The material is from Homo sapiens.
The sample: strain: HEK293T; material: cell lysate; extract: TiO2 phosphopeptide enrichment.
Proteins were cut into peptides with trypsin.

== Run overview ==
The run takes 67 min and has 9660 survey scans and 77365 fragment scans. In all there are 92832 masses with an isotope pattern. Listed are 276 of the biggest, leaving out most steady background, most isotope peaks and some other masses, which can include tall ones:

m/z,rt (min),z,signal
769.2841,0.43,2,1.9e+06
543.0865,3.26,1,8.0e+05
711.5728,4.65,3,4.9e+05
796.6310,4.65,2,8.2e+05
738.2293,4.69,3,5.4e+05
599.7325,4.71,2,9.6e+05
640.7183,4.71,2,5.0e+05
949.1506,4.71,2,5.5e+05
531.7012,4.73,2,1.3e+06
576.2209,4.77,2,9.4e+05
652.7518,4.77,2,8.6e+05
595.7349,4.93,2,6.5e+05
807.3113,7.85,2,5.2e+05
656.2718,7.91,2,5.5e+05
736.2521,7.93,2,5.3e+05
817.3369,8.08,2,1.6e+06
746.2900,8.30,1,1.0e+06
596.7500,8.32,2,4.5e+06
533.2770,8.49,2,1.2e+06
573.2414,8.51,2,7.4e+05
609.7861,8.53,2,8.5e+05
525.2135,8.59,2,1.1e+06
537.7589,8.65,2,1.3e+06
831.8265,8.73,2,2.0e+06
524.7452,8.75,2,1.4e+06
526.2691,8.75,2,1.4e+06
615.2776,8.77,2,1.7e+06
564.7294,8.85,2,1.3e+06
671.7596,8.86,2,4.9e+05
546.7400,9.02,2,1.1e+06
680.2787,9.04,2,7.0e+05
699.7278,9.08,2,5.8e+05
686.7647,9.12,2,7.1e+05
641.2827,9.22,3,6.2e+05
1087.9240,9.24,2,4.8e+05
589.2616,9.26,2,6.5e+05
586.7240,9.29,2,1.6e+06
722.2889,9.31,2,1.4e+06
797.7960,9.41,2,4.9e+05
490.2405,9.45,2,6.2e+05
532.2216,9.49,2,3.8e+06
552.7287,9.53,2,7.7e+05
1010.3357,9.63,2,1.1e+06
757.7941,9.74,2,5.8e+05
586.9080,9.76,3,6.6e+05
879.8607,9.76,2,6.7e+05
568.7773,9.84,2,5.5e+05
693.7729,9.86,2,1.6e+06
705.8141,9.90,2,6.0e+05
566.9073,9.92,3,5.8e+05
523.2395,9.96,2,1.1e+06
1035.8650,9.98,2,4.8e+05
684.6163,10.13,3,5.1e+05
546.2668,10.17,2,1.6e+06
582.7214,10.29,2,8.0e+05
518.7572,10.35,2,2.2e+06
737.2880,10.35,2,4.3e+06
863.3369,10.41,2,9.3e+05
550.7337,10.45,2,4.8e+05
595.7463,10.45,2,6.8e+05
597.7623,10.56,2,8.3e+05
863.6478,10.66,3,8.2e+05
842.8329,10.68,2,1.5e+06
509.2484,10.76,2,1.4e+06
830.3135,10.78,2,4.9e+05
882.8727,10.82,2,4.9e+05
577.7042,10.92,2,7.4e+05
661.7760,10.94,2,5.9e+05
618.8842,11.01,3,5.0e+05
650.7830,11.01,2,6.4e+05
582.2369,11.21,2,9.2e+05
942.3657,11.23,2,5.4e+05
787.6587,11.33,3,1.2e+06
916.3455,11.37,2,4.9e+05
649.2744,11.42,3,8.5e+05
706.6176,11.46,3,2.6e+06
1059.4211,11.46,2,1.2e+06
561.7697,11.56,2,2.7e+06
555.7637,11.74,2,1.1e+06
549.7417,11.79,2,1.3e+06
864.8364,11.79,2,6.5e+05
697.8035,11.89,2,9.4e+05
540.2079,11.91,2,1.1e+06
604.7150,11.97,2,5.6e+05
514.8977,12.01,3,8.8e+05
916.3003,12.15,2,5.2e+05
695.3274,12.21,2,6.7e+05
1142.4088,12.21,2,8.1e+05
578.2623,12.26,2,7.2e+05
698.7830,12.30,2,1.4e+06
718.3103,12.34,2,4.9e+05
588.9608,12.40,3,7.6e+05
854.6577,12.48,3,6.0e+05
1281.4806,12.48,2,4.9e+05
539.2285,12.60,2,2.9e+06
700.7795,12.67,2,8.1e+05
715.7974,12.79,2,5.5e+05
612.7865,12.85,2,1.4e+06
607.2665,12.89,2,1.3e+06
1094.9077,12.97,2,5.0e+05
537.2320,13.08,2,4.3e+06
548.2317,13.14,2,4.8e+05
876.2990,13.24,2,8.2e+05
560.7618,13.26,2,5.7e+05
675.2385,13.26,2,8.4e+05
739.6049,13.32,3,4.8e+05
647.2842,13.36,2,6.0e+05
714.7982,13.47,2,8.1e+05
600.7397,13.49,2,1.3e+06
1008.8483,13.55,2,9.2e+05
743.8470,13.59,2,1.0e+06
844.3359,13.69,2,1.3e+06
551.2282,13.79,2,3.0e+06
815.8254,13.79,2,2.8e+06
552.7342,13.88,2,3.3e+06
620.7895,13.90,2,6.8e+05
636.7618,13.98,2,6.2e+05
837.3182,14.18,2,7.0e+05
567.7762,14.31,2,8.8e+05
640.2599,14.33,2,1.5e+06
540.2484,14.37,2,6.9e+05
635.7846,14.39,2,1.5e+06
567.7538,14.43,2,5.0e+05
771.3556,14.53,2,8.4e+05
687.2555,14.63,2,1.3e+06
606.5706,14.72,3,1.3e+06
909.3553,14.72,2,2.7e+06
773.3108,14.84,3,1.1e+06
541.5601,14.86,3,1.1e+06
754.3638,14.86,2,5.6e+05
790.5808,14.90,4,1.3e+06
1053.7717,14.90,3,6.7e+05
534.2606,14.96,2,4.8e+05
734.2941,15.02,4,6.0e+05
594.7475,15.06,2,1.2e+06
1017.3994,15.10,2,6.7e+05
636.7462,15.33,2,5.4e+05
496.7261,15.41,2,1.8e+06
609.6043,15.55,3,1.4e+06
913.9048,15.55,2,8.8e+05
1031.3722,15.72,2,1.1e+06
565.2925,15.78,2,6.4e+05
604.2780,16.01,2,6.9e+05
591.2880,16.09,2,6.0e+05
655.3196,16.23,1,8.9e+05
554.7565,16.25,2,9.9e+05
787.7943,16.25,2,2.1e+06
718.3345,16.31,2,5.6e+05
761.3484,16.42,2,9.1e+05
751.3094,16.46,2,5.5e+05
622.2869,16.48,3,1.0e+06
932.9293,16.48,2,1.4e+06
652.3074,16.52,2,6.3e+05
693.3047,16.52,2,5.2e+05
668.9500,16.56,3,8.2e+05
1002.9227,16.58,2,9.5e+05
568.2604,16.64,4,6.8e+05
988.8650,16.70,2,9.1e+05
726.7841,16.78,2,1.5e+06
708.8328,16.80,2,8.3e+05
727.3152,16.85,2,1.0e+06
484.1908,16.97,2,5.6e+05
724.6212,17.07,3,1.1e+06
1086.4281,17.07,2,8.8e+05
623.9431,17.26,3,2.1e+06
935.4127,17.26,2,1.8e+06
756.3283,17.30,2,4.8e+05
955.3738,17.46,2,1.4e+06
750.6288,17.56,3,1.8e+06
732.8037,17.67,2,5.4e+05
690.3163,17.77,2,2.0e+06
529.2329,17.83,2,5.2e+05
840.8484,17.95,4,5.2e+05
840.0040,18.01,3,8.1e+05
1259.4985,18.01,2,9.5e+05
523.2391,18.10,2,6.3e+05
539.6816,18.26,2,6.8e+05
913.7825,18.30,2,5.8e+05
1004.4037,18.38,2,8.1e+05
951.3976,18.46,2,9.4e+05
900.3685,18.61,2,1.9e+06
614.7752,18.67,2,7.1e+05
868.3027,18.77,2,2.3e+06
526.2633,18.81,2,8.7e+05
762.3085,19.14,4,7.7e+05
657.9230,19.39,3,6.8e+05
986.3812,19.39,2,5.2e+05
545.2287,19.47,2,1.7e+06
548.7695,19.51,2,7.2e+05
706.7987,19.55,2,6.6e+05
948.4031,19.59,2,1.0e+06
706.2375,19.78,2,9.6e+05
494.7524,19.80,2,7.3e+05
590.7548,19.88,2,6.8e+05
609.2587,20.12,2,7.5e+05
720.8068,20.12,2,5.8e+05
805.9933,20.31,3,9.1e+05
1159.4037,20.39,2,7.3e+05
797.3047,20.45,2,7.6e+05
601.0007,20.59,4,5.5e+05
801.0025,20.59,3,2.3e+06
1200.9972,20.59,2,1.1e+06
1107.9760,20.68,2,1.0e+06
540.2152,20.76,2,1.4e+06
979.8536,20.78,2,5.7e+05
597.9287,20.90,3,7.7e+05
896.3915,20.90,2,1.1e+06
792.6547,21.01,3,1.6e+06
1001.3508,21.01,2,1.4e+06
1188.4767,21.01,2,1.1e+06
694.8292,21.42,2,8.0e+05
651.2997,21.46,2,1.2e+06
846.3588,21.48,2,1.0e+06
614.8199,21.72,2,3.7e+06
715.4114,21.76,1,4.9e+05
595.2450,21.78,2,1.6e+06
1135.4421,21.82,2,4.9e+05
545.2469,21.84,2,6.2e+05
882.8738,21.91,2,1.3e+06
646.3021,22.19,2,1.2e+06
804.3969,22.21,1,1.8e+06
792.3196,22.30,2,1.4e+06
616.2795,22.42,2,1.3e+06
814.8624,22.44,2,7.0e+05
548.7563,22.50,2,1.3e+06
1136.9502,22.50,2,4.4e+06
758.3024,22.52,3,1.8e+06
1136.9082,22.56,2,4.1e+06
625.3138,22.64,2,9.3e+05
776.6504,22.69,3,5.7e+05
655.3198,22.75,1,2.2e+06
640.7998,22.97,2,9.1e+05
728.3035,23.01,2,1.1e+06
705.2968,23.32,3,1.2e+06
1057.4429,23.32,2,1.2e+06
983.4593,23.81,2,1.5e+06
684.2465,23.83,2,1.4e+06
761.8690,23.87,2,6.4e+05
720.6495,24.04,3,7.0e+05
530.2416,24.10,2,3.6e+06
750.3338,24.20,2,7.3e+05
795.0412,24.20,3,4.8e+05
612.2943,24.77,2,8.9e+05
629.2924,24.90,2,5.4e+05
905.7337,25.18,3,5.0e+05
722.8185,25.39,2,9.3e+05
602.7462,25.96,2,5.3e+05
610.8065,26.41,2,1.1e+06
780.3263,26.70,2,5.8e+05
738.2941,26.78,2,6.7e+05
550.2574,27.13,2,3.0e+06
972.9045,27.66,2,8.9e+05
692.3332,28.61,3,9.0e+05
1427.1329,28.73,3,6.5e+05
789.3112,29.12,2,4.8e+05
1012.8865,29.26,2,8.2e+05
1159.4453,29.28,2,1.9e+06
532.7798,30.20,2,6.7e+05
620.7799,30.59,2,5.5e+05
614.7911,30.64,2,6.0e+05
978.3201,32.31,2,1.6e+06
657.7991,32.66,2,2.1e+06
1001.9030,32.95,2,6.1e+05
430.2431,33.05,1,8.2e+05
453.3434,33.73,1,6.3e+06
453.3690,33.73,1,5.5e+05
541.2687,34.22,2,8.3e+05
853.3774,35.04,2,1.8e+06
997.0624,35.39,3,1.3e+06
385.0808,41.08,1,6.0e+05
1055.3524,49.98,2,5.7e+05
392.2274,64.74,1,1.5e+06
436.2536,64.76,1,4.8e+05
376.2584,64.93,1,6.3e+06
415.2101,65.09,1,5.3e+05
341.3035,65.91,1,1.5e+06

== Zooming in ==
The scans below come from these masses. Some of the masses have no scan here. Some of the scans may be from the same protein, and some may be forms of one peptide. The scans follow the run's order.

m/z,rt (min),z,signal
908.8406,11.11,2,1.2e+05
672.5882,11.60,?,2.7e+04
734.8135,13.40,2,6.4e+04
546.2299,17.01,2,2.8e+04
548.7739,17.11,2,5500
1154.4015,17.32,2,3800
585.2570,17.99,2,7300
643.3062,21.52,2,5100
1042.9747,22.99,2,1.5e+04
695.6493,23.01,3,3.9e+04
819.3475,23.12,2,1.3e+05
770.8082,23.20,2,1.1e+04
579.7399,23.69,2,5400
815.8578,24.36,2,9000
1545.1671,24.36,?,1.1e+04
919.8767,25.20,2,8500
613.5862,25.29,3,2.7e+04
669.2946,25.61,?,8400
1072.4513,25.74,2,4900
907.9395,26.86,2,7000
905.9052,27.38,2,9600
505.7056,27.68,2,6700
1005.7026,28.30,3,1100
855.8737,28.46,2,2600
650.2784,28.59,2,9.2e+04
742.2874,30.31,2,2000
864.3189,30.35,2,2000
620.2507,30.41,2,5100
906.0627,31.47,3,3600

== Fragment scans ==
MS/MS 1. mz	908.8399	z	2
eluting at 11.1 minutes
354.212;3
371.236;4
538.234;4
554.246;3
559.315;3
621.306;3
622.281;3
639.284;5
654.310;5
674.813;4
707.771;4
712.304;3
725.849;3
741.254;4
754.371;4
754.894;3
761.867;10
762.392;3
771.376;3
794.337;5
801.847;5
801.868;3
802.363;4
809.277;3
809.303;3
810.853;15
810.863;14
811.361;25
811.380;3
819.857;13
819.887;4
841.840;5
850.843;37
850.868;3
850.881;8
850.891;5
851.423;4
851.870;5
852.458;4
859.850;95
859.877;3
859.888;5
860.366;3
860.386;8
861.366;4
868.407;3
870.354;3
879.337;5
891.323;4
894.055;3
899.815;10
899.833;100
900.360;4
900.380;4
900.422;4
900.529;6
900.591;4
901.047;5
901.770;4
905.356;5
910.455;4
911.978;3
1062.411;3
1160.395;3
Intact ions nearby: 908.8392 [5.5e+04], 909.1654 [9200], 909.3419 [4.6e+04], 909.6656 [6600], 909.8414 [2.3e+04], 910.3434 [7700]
Fragment matches:
371.236,y3 +PVR
538.234,y4 +S[+79.9663]
639.284,y5 +T
354.212,y3-NH3
809.277,b7-H3PO4
1160.395,b9-H2O
859.850,p-H3PO4^2+
899.833,p-H2O^2+
Candidate sequences:
1. EAS[+79.9663]RESS[+79.9663]RDTS[+79.9663]PVR, probability 0.25
2. EAS[+79.9663]RES[+79.9663]SRDTS[+79.9663]PVR, probability 0.20
3. EASRES[+79.9663]S[+79.9663]RDTS[+79.9663]PVR, probability 0.15

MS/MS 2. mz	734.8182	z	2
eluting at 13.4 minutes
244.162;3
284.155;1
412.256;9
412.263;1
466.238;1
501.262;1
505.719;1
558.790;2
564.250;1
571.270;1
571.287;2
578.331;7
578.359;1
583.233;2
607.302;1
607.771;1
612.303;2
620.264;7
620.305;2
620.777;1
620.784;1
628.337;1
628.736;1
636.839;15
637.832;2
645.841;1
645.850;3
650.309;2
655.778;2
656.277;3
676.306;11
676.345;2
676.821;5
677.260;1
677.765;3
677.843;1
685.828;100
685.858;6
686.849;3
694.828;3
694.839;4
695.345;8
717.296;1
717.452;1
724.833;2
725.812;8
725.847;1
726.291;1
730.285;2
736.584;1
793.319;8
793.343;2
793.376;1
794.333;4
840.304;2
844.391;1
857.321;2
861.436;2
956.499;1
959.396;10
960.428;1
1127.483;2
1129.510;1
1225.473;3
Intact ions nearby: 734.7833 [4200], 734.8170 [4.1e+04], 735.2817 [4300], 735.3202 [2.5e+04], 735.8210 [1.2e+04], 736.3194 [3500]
Fragment matches:
244.162,y2 +PK
412.256,y4 +PA
676.306,y6 +PS[+79.9663]
857.321,y7 +T[+79.9663]
620.264,y10^2+ +PER
655.778,y11^2+ +A
612.303,b6
793.319,b7 +T[+79.9663]
1225.473,b11
578.331,y6-H3PO4
840.304,y7-NH3
571.270,y10-H3PO4^2+
650.309,y12-H3PO4^2+
695.345,b7-H3PO4
959.396,b9-H3PO4
1127.483,b11-H3PO4
564.250,b11-H3PO4^2+
685.828,p-H3PO4^2+
725.812,p-H2O^2+
726.291,p-NH3^2+
656.277,y11^2+ 13C
Candidate sequences:
1. ASAPERT[+79.9663]PS[+79.9663]PAPK, probability 0.98

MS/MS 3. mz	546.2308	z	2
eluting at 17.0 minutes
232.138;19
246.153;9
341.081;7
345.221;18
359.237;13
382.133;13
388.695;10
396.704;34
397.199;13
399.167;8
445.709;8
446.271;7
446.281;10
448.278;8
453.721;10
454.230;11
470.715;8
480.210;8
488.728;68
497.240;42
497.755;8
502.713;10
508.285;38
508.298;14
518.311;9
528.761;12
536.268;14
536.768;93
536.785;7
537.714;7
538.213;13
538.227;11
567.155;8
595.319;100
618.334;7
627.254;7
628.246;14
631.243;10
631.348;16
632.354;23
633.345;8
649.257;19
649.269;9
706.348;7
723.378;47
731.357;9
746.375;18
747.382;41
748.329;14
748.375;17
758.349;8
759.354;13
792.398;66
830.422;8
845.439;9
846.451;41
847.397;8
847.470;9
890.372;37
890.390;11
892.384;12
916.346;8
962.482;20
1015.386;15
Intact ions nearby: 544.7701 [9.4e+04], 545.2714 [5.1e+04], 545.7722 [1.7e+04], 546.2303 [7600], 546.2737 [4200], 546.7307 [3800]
Fragment matches:
232.138,y2 +GR
345.221,y3 +I
508.285,y4 +Y
595.319,y5 +S
723.378,y6 +Q
890.372,y7 +S[+79.9663]
502.713,y8^2+ +N
706.348,y6-NH3
792.398,y7-H3PO4
396.704,y7-H3PO4^2+
453.721,y8-H3PO4^2+
399.167,b4-H3PO4
567.155,b5-NH3
649.257,b6-H3PO4
341.081,a3
497.240,p-H3PO4^2+
537.714,p-NH3^2+
Candidate sequences:
1. SNS[+79.9663]QSYIGR, probability 0.99

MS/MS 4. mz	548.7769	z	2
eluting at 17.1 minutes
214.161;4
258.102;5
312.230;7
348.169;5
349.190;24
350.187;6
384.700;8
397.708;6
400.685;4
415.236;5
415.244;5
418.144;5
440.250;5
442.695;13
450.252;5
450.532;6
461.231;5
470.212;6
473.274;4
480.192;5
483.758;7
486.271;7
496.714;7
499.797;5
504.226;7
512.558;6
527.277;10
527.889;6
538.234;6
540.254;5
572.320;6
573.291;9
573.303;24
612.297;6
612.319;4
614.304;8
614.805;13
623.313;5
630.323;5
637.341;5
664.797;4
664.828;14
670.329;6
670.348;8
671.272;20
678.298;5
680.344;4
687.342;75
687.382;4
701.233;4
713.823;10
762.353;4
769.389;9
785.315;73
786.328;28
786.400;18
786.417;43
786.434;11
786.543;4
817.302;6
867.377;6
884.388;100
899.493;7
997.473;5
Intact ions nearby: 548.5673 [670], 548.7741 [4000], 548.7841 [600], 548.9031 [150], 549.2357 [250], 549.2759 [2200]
Fragment matches:
671.272,y6
785.315,y7 +N
884.388,y8 +V
442.695,y8^2+
997.473,y9 +L
312.230,b3 +VLV
415.236,y4-H3PO4
486.271,y5-H3PO4
573.303,y6-H3PO4
687.342,y7-H3PO4
786.417,y8-H3PO4
867.377,y8-NH3
899.493,y9-H3PO4
450.252,y9-H3PO4^2+
540.254,p-NH3^2+
Candidate sequences:
1. VLVNSAS[+79.9663]AQK, probability 0.90

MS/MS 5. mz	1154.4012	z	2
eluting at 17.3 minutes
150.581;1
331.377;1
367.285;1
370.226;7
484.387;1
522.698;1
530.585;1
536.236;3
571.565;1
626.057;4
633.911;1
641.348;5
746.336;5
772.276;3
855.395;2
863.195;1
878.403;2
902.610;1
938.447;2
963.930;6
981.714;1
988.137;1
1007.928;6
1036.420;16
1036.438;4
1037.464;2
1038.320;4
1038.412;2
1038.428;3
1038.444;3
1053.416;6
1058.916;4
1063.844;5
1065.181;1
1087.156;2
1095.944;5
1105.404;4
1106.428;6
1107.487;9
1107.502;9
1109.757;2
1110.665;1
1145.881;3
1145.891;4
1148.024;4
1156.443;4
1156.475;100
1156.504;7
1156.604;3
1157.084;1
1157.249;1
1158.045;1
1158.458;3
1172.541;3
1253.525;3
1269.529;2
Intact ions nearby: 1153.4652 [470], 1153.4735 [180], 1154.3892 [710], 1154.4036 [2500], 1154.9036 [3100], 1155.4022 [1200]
Fragment matches: none made
Candidate sequences: unidentified

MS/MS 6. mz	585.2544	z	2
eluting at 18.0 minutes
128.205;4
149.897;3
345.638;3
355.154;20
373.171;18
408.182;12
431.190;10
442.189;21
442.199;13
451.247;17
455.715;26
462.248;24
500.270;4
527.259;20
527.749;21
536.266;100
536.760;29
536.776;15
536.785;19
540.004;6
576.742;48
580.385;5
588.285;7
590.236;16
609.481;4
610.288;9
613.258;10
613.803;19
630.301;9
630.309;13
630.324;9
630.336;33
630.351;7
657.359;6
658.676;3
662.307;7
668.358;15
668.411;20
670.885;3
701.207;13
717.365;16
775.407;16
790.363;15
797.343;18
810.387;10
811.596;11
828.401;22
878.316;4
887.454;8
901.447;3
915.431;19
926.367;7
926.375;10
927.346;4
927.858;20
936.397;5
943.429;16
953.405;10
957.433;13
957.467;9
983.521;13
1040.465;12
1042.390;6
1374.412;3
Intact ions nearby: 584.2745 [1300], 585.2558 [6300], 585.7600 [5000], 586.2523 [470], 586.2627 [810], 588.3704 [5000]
Fragment matches:
462.248,y3 +TWR
630.336,y5 +PA
797.343,y6 +S[+79.9663]
926.375,y7 +E
373.171,b3 +KDE
828.401,y7-H3PO4
943.429,y8-H3PO4
355.154,b3-H2O
442.189,b4-H3PO4
610.288,b6-H3PO4
536.266,p-H3PO4^2+
576.742,p-NH3^2+
Candidate sequences:
1. KDES[+79.9663]PATWR, probability 0.99

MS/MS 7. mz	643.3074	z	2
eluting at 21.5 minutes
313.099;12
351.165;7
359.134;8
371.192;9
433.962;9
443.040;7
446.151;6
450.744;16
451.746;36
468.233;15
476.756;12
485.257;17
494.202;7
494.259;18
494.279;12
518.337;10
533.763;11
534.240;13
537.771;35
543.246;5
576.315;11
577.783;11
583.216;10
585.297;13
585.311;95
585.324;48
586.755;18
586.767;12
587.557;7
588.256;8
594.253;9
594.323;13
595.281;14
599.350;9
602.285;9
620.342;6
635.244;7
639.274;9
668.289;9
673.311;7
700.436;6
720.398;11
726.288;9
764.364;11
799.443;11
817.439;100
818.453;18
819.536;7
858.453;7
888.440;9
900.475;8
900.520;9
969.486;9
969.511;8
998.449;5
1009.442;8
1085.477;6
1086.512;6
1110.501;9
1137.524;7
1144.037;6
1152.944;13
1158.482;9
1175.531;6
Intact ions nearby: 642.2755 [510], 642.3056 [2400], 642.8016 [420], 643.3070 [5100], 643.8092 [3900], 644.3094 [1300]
Fragment matches:
720.398,y6
817.439,y7 +P
998.449,y8 +T[+79.9663]
1085.477,y9 +S
543.246,y9^2+
586.767,y10^2+ +S
799.443,y7-H2O
900.475,y8-H3PO4
450.744,y8-H3PO4^2+
494.259,y9-H3PO4^2+
534.240,y9-H2O^2+
537.771,y10-H3PO4^2+
371.192,b4-H3PO4
594.323,p-H3PO4^2+
Candidate sequences:
1. ISST[+79.9663]PTTETIR, probability 0.98

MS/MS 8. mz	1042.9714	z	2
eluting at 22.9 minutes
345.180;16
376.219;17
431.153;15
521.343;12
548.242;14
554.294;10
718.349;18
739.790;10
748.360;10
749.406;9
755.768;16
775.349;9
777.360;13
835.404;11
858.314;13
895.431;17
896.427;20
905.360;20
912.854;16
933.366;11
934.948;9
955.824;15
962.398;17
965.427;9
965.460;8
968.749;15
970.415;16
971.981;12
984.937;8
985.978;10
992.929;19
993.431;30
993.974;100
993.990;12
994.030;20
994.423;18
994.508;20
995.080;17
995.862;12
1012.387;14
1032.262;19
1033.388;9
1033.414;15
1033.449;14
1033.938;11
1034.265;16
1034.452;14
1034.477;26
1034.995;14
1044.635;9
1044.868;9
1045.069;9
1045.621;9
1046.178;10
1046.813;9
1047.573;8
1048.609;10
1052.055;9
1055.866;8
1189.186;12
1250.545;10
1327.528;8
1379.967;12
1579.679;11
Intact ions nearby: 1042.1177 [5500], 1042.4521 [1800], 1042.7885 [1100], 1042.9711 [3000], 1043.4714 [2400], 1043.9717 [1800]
Fragment matches:
718.349,y6
1250.545,y11
1579.679,y14 +IES
895.431,y16^2+ +PL
748.360,b6
835.404,b7 +S
345.180,y3-NH3
970.415,y17-NH3^2+
521.343,b5-H3PO4
993.974,p-H3PO4^2+
1034.452,p-NH3^2+
Candidate sequences:
1. KS[+79.9663]PLIESTANMDNNQSQK, probability 0.90

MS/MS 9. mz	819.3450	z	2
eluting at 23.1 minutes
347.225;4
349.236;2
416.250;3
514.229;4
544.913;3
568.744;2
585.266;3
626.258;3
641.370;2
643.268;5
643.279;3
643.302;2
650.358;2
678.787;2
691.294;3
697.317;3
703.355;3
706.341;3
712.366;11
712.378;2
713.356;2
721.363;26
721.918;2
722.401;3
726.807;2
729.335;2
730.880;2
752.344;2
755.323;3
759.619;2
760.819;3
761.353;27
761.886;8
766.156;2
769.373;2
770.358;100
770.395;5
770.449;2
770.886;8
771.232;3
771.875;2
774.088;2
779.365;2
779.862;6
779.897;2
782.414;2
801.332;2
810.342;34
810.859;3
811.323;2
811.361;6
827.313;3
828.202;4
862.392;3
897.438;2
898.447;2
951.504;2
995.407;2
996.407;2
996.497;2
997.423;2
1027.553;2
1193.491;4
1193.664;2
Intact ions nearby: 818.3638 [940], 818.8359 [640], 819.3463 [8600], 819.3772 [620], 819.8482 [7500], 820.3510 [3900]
Fragment matches:
347.225,y3 +LSK
514.229,y4 +S[+79.9663]
643.268,y5 +E
995.407,b9
416.250,y4-H3PO4
827.313,y7-H2O
585.266,y10-H3PO4^2+
782.414,b8-H3PO4
862.392,b8-H2O
897.438,b9-H3PO4
1193.491,b11-H3PO4
697.317,b13-H3PO4^2+
770.358,p-H3PO4^2+
810.342,p-H2O^2+
996.407,b9 13C
Candidate sequences:
1. EGALS[+79.9663]RVSDES[+79.9663]LSK, probability 0.40
2. EGALSRVS[+79.9663]DES[+79.9663]LSK, probability 0.30
3. EGALS[+79.9663]RVSDESLS[+79.9663]K, probability 0.10
4. EGALSRVS[+79.9663]DESLS[+79.9663]K, probability 0.10

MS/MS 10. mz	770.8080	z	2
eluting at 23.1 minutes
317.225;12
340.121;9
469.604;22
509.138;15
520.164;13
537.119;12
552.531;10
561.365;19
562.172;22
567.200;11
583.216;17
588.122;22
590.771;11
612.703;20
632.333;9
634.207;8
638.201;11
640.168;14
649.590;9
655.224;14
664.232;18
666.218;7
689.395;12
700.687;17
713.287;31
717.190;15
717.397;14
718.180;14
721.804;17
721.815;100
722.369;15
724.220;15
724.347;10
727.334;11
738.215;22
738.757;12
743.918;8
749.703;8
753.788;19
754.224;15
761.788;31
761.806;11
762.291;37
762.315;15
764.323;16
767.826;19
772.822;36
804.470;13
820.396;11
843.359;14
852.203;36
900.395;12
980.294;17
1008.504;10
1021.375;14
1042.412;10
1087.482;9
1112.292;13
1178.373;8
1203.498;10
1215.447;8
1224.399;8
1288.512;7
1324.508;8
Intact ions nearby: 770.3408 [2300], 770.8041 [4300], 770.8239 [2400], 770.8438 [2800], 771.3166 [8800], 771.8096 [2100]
Fragment matches:
689.395,y6
1288.512,y11
713.287,y12^2+ +H
340.121,b3 +DHS
852.203,b7
1224.399,b10 +QML
612.703,b10^2+
754.224,b7-H3PO4
721.815,p-H3PO4^2+
761.806,p-H2O^2+
762.291,p-NH3^2+
Candidate sequences:
1. DHSDS[+79.9663]DDQMLVAK, probability 0.75
2. DHS[+79.9663]DSDDQMLVAK, probability 0.10

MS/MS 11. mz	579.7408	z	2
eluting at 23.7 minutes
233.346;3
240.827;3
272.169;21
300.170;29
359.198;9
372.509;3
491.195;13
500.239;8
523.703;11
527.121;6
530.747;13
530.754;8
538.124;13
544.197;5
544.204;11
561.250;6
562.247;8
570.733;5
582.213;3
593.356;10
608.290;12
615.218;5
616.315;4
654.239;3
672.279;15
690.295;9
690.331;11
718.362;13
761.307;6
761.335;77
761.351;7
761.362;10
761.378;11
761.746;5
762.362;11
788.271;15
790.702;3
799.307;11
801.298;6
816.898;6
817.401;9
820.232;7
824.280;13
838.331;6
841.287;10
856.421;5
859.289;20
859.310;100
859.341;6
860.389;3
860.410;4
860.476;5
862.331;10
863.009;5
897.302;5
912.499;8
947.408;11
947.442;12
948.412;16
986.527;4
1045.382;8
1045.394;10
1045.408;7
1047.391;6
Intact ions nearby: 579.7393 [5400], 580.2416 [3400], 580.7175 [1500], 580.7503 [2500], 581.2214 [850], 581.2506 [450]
Fragment matches:
544.204,y4
788.271,y6 +ED
859.310,y7 +A
1045.382,y8 +W
300.170,b2 +LW
359.198,y3-H3PO4
561.250,y5-H3PO4
690.295,y6-H3PO4
761.335,y7-H3PO4
841.287,y7-H2O
947.408,y8-H3PO4
530.754,p-H3PO4^2+
570.733,p-H2O^2+
Candidate sequences:
1. LWAEDST[+79.9663]EK, probability 0.50
2. LWAEDS[+79.9663]TEK, probability 0.50

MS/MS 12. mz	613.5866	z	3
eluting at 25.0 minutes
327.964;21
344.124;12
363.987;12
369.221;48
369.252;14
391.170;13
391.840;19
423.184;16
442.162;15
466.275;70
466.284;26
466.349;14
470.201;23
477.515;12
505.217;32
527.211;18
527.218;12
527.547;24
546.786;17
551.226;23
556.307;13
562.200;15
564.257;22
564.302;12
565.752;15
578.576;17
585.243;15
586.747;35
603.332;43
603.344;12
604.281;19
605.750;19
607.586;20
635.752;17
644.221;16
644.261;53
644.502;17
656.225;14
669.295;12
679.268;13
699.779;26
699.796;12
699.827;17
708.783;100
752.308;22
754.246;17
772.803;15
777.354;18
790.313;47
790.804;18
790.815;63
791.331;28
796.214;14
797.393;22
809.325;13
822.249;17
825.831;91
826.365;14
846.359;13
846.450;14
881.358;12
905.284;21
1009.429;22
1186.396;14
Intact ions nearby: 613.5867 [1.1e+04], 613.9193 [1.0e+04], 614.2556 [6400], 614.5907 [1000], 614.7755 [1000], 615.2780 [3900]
Fragment matches:
369.221,y3 +PPR
466.275,y4 +P
603.332,y5 +H
846.359,y6 +Y[+79.9663]
1009.429,y7 +Y
505.217,y7^2+
586.747,y8^2+ +Y
644.261,y9^2+ +D
708.783,y10^2+ +E
790.313,y11^2+ +Y
527.211,y11^3+
825.831,y12^2+ +A
423.184,b4
635.752,y9-NH3^2+
699.779,y10-H2O^2+
607.586,p-H2O^3+
442.162,int(DYY)
527.547,y11^3+ 13C
790.815,y11^2+ 13C
Candidate sequences:
1. STAYEDYYY[+79.9663]HPPPR, probability 0.95

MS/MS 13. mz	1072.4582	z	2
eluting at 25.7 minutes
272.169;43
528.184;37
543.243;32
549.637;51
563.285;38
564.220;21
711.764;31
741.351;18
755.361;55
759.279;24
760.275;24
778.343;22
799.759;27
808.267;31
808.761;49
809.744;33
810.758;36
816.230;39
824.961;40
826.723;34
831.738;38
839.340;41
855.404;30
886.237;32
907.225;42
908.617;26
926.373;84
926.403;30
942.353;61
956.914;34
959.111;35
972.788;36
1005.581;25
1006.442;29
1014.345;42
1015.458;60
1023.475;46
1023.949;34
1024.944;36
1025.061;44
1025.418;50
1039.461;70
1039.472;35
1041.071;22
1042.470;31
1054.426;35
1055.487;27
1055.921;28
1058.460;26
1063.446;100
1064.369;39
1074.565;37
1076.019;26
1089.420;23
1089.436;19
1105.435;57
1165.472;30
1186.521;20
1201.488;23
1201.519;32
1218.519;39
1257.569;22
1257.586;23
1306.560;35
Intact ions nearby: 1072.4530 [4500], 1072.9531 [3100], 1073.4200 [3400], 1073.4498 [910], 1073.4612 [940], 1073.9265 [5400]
Fragment matches:
272.169,y2 +PR
839.340,y7
926.373,y8 +S
1039.461,y9 +I
1186.521,y10 +F
1257.569,y11 +A
759.279,b7
1105.435,b10 +QAF
1218.519,b11 +I
741.351,y7-H3PO4
1201.488,b11-NH3
1023.475,p-H3PO4^2+
1063.446,p-H2O^2+
Candidate sequences:
1. QPEDDSSQAFISTQNGS[+79.9663]PR, probability 0.90

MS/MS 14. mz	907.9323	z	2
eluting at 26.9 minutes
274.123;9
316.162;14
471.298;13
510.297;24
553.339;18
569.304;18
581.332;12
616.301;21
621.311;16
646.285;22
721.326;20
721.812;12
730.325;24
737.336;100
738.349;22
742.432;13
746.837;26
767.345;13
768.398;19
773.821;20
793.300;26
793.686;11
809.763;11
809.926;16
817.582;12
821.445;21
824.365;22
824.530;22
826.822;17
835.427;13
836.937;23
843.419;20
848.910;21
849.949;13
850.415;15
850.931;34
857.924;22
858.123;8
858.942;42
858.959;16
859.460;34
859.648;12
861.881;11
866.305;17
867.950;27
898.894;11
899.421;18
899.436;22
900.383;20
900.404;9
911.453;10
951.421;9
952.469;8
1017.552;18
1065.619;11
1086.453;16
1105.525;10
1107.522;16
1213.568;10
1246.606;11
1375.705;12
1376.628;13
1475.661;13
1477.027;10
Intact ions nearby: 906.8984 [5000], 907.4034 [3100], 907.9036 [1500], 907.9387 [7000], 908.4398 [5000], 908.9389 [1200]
Fragment matches:
471.298,y4
1105.525,y9
1376.628,y12 +AAE
737.336,y13^2+ +P
850.415,y15^2+ +IL
510.297,b5
581.332,b6 +A
721.326,b13^2+
951.421,y8-NH3
1375.705,y13-H3PO4
1246.606,b12-H3PO4
553.339,a6
858.942,p-H3PO4^2+
899.421,p-NH3^2+
Candidate sequences:
1. DILPAAEHQTTS[+79.9663]PVQK, probability 0.70
2. DILPAAEHQT[+79.9663]TSPVQK, probability 0.10
3. DILPAAEHQTT[+79.9663]SPVQK, probability 0.10

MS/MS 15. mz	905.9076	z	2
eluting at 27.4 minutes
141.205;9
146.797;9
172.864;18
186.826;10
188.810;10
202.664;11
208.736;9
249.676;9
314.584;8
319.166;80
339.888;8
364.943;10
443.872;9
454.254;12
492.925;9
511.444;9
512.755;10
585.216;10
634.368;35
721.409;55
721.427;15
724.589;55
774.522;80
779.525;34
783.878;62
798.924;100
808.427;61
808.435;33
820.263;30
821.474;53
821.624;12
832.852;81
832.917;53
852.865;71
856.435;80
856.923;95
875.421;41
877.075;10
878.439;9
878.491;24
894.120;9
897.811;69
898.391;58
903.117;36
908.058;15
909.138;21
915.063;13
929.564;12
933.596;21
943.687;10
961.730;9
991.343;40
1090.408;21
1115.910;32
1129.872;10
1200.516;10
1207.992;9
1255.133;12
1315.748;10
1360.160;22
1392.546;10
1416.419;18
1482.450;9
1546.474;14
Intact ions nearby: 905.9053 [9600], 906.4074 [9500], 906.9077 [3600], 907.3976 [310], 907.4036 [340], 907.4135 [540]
Fragment matches:
634.368,y6
721.409,y7 +S
820.263,b6
991.343,b8 +NG
1090.408,b9 +V
832.852,b15^2+
856.923,p-H3PO4^2+
Candidate sequences:
1. RSS[+79.9663]S[+79.9663]ELNGVSTTSVVK, probability 0.35
2. RS[+79.9663]SS[+79.9663]ELNGVSTTSVVK, probability 0.30
3. RS[+79.9663]S[+79.9663]SELNGVSTTSVVK, probability 0.20

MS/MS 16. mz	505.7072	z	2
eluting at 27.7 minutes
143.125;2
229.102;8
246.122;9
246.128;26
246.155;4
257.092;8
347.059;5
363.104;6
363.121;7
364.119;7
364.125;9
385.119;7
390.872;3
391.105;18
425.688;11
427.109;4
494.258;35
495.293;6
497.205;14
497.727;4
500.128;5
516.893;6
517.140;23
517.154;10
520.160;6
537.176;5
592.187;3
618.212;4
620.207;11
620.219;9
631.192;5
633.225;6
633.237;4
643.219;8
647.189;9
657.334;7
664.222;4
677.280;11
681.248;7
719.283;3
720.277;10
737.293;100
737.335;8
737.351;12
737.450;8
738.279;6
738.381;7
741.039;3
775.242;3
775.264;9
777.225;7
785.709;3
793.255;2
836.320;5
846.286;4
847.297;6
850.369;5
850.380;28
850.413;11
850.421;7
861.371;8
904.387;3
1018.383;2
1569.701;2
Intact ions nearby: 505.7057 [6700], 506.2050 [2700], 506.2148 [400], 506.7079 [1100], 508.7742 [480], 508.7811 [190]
Fragment matches:
494.258,y4
737.293,y5 +Y[+79.9663]
850.369,y6 +I
425.688,y6^2+
517.154,b3 +C[+57.0215]IY[+79.9663]
664.222,b4 +F
793.255,b5 +E
719.283,y5-H2O
775.242,b5-H2O
846.286,b6-H2O
246.128,a2
633.225,int(IY[+79.9663]FE)
Candidate sequences:
1. C[+57.0215]IY[+79.9663]FEAK, probability 0.99

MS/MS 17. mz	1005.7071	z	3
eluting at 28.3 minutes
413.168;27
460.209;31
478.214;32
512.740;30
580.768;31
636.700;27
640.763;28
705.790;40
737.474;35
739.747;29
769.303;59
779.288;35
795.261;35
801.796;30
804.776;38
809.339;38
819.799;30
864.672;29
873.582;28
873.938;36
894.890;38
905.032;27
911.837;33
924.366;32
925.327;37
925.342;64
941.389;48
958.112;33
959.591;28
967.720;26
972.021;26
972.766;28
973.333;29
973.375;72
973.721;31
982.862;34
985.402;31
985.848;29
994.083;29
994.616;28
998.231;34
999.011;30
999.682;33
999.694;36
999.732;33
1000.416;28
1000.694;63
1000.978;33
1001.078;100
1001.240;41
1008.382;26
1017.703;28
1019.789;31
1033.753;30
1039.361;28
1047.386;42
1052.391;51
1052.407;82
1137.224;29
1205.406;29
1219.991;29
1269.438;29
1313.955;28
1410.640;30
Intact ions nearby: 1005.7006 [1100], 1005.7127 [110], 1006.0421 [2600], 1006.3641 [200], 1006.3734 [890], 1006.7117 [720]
Fragment matches:
478.214,y4
1052.407,y9
769.303,y13^2+
413.168,b4
739.747,b12^2+
925.327,b15^2+ +EEL
1205.406,b20^2+
1269.438,b21^2+ +Q
460.209,y4-H2O
1047.386,y17-NH3^2+
795.261,b13-H2O^2+
819.799,b14-H3PO4^2+
973.333,b16-H2O^2+
999.694,p-H2O^3+
Candidate sequences:
1. HSTSPS[+79.9663]LDS[+79.9663]EYNEELNEDDSQSDEK, probability 0.15
2. HSTS[+79.9663]PSLDS[+79.9663]EYNEELNEDDSQSDEK, probability 0.10
3. HSTS[+79.9663]PSLDSEY[+79.9663]NEELNEDDSQSDEK, probability 0.10
4. HSTSPS[+79.9663]LDSEY[+79.9663]NEELNEDDSQSDEK, probability 0.10

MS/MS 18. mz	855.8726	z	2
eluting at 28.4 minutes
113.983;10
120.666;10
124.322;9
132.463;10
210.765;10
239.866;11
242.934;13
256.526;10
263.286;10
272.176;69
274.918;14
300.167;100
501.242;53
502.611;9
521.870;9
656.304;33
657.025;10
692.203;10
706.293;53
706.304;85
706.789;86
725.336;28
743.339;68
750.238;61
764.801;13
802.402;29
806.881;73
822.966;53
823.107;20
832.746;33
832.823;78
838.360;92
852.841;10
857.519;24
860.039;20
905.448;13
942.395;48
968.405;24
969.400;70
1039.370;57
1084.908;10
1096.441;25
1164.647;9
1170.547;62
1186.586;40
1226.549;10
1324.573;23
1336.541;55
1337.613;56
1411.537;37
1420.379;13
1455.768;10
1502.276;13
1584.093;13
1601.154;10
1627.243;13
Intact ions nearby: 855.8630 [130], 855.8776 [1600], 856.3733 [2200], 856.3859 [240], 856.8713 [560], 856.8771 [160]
Fragment matches:
968.405,y8
1096.441,y10 +GA
1411.537,y15
706.293,y15^2+
300.167,b2 +WI
501.242,b5 +SGG
743.339,b9
1336.541,b14
1226.549,y14-H3PO4
725.336,b9-H2O
1337.613,b15-H3PO4
272.176,a2
806.881,p-H3PO4^2+
706.789,y15^2+ 13C
Candidate sequences:
1. WISGGGGGAS[+79.9663]PEEAVEK, probability 0.90

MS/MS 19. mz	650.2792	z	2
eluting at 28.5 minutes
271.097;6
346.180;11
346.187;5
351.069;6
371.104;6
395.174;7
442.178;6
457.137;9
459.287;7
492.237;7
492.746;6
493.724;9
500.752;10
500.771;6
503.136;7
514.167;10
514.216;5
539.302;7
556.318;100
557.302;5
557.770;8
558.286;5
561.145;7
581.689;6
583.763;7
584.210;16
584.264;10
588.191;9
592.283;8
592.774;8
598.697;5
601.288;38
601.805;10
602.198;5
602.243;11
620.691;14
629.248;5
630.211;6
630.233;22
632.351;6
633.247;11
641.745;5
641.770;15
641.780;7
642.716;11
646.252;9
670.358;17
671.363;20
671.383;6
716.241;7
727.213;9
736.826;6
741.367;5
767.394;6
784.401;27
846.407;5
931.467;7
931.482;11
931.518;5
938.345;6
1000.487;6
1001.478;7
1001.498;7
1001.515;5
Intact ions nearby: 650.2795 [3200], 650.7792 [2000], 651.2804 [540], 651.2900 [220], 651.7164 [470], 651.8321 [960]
Fragment matches:
346.180,y3 +GNR
556.318,y5 +PL
670.358,y6 +N
784.401,y7 +N
931.467,y8 +F
1000.487,y9-H3PO4
500.752,y9-H3PO4^2+
557.770,y10-H3PO4^2+
271.097,b3-H3PO4
351.069,b3-H2O
646.252,b6-H3PO4
727.213,b6-NH3
601.288,p-H3PO4^2+
1001.498,y9-H3PO4 13C
Candidate sequences:
1. SNS[+79.9663]FNNPLGNR, probability 0.85
2. S[+79.9663]NSFNNPLGNR, probability 0.15

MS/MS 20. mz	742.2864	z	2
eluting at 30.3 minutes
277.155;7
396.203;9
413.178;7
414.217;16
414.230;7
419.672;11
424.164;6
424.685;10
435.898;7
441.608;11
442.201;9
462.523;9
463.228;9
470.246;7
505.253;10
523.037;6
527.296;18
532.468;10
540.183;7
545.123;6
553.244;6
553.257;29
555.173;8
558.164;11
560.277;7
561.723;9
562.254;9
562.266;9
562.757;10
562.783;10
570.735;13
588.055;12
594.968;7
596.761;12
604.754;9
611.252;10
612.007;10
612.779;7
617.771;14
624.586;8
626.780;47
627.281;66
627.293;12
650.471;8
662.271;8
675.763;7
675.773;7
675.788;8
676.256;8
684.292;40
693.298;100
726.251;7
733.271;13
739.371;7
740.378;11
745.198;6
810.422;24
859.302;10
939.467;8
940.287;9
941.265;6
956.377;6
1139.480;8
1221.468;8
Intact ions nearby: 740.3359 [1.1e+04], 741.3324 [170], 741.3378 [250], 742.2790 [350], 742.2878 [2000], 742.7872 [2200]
Fragment matches:
545.123,y4
745.198,y6 +AE
277.155,b2 +IY
414.217,b3 +H
527.296,b4 +L
739.371,b6 +PD
810.422,b7 +A
939.467,b8 +E
1221.468,b10 +S[+79.9663]D
611.252,b10^2+
675.763,b11^2+ +E
859.302,y8-H3PO4
396.203,b3-H2O
562.254,b10-H3PO4^2+
626.780,b11-H3PO4^2+
693.298,p-H3PO4^2+
733.271,p-H2O^2+
562.757,b10-H3PO4^2+ 13C
627.281,b11-H3PO4^2+ 13C
Candidate sequences:
1. IYHLPDAES[+79.9663]DED, probability 0.99

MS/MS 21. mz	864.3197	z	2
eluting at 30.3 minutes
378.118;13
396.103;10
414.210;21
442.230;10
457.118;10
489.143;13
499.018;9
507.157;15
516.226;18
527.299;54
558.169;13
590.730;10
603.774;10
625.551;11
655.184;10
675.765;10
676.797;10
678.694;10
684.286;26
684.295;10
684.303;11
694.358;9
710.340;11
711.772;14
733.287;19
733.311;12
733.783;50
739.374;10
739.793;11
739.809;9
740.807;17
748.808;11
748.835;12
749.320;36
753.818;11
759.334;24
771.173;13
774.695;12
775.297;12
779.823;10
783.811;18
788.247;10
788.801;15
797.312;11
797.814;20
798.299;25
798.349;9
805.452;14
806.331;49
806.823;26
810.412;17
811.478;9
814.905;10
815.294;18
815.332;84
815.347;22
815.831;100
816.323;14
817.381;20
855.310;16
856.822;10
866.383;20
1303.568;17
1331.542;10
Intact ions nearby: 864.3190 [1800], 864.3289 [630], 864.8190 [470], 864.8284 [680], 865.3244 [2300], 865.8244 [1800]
Against scan 20, this peptide measures about 244.07 Da heavier. Recurring here: scan 20's b3, b4, b6, b7 and b11^2+. Moved by the same mass, divided by the ion's charge: scan 20's b10^2+ to 733.287 (b12^2+ here).
Fragment matches:
378.118,y3 +DED
507.157,y4 +E
414.210,b3 +IYH
527.299,b4 +L
739.374,b6 +PD
810.412,b7 +A
675.765,b11^2+
733.287,b12^2+ +D
797.814,b13^2+ +E
489.143,y4-H2O
771.173,y6-H2O
684.295,b12-H3PO4^2+
748.808,b13-H3PO4^2+
788.801,b13-H2O^2+
815.332,p-H3PO4^2+
855.310,p-H2O^2+
815.831,p-H3PO4^2+ 13C
Candidate sequences:
1. IYHLPDAES[+79.9663]DEDED, probability 0.99

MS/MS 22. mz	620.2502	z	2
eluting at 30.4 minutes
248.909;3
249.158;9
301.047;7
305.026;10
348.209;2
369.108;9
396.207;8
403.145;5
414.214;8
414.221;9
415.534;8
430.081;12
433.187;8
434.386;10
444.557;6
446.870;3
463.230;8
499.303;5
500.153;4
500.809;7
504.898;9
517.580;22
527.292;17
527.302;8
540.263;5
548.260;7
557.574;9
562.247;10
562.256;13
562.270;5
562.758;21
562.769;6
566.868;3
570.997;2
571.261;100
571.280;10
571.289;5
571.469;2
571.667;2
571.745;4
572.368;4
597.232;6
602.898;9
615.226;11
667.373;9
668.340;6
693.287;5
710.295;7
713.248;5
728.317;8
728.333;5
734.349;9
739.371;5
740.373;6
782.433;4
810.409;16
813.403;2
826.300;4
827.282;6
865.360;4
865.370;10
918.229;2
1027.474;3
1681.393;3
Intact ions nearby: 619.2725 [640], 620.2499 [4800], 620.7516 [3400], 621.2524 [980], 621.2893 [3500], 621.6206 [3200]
Against scan 20, this peptide measures about 244.07 Da lighter. The peaks in common include scan 20's b3, b4, b6 and b7. Moved by the same mass: that scan's y4 to 301.047 (y2 here).
Fragment matches:
301.047,y2 +S[+79.9663]D
430.081,y3 +E
826.300,y7
414.214,b3 +IYH
527.302,b4 +L
739.371,b6 +PD
810.409,b7 +A
403.145,y4-H3PO4
615.226,y6-H3PO4
728.317,y7-H3PO4
865.370,y8-H3PO4
433.187,y8-H3PO4^2+
396.207,b3-H2O
249.158,a2
499.303,a4
571.261,p-H3PO4^2+
463.230,int(HLPD)
Candidate sequences:
1. IYHLPDAES[+79.9663]D, probability 0.99

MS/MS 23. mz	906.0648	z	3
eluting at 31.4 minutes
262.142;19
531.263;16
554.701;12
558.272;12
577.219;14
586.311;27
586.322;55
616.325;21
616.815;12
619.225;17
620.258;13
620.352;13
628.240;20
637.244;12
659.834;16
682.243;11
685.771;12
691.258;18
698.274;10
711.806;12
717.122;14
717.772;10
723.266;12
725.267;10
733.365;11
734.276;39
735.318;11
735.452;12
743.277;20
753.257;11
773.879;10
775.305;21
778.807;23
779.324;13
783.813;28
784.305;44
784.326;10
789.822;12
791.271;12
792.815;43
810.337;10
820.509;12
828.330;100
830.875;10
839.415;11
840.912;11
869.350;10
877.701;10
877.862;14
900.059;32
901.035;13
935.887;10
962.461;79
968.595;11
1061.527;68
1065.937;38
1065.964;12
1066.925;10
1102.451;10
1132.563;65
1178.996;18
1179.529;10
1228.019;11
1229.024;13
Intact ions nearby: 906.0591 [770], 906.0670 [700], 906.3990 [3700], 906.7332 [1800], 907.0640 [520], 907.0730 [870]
Fragment matches:
262.142,y2 +DK
586.322,y5 +PQV
962.461,y8 +DNF
1061.527,y9 +V
531.263,y9^2+
1132.563,y10 +A
616.325,y11^2+ +V
659.834,y12^2+ +S
839.415,y16^2+
577.219,b10^2+
743.277,b14^2+
792.815,b15^2+ +V
828.330,b16^2+ +A
877.862,b17^2+ +V
1065.937,b20^2+ +DNF
1228.019,b23^2+ +PQV
558.272,y10-NH3^2+
773.879,y15-NH3^2+
619.225,b11-NH3^2+
691.258,b13-NH3^2+
734.276,b14-H2O^2+
783.813,b15-H2O^2+
784.305,b15-NH3^2+
869.350,b17-NH3^2+
900.059,p-H2O^3+
Candidate sequences:
1. S[+79.9663]SAEDRSPENTGSSVAVDNFPQVDK, probability 0.35
2. SSAEDRS[+79.9663]PENTGSSVAVDNFPQVDK, probability 0.30
3. SS[+79.9663]AEDRSPENTGSSVAVDNFPQVDK, probability 0.15

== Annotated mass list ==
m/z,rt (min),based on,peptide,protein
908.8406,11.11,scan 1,EAS[+79.9663]RESS[+79.9663]RDTS[+79.9663]PVR (only a guess),"CLASP2, if the peptide is right"
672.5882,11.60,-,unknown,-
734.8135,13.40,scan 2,ASAPERT[+79.9663]PS[+79.9663]PAPK,NSUN5 (or a close relative)
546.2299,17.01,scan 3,SNS[+79.9663]QSYIGR,PRKD1
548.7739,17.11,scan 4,VLVNSAS[+79.9663]AQK,CLASP2
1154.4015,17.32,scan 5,unknown,-
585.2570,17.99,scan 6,KDES[+79.9663]PATWR,PPP1R12A
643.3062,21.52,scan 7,ISST[+79.9663]PTTETIR,ATAD5
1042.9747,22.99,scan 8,KS[+79.9663]PLIESTANMDNNQSQK,PPP1R12A
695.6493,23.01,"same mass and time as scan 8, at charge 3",KS[+79.9663]PLIESTANMDNNQSQK,PPP1R12A
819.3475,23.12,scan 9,EGALS[+79.9663]RVSDES[+79.9663]LSK (site uncertain),SLC20A2
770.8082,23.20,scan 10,DHSDS[+79.9663]DDQMLVAK (site uncertain),GPATCH2
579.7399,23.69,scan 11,LWAEDST[+79.9663]EK (site uncertain),PPP1R12A
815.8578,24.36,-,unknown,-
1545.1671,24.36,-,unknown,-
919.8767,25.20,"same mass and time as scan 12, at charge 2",STAYEDYYY[+79.9663]HPPPR,HNRNPR
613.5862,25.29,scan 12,STAYEDYYY[+79.9663]HPPPR,HNRNPR
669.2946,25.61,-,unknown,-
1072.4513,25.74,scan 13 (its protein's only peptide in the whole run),QPEDDSSQAFISTQNGS[+79.9663]PR,MAGI3 (rests on one peptide)
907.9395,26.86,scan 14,DILPAAEHQTTS[+79.9663]PVQK (site uncertain),ZNF551
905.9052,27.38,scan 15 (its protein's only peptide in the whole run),RSS[+79.9663]S[+79.9663]ELNGVSTTSVVK (site uncertain),SH3GL3 (rests on one peptide)
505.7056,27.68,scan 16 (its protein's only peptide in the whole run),C[+57.0215]IY[+79.9663]FEAK,BRIX1 (rests on one peptide)
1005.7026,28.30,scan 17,HSTSPS[+79.9663]LDS[+79.9663]EYNEELNEDDSQSDEK (only a guess),"RFC1, if the peptide is right"
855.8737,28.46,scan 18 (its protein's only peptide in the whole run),WISGGGGGAS[+79.9663]PEEAVEK,USP51 (rests on one peptide)
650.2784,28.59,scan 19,SNS[+79.9663]FNNPLGNR (site uncertain),LATS1
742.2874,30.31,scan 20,IYHLPDAES[+79.9663]DED,SEPTIN2
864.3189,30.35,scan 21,IYHLPDAES[+79.9663]DEDED,SEPTIN2
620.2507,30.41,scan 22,IYHLPDAES[+79.9663]D,SEPTIN2
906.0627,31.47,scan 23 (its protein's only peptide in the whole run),S[+79.9663]SAEDRSPENTGSSVAVDNFPQVDK (site uncertain),CCDC186 (rests on one peptide)

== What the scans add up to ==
- Scans 6, 8 and 11: 3 peptides of Protein phosphatase 1 regulatory subunit 12A (PPP1R12A, O14974). These scans cover residues 298-315, 429-437 and 613-621 of its 1030 residues.
- Scans 20, 21 and 22: 3 peptides of Septin-2 (SEPTIN2, Q15019). These scans cover residues 210-223 of its 361 residues.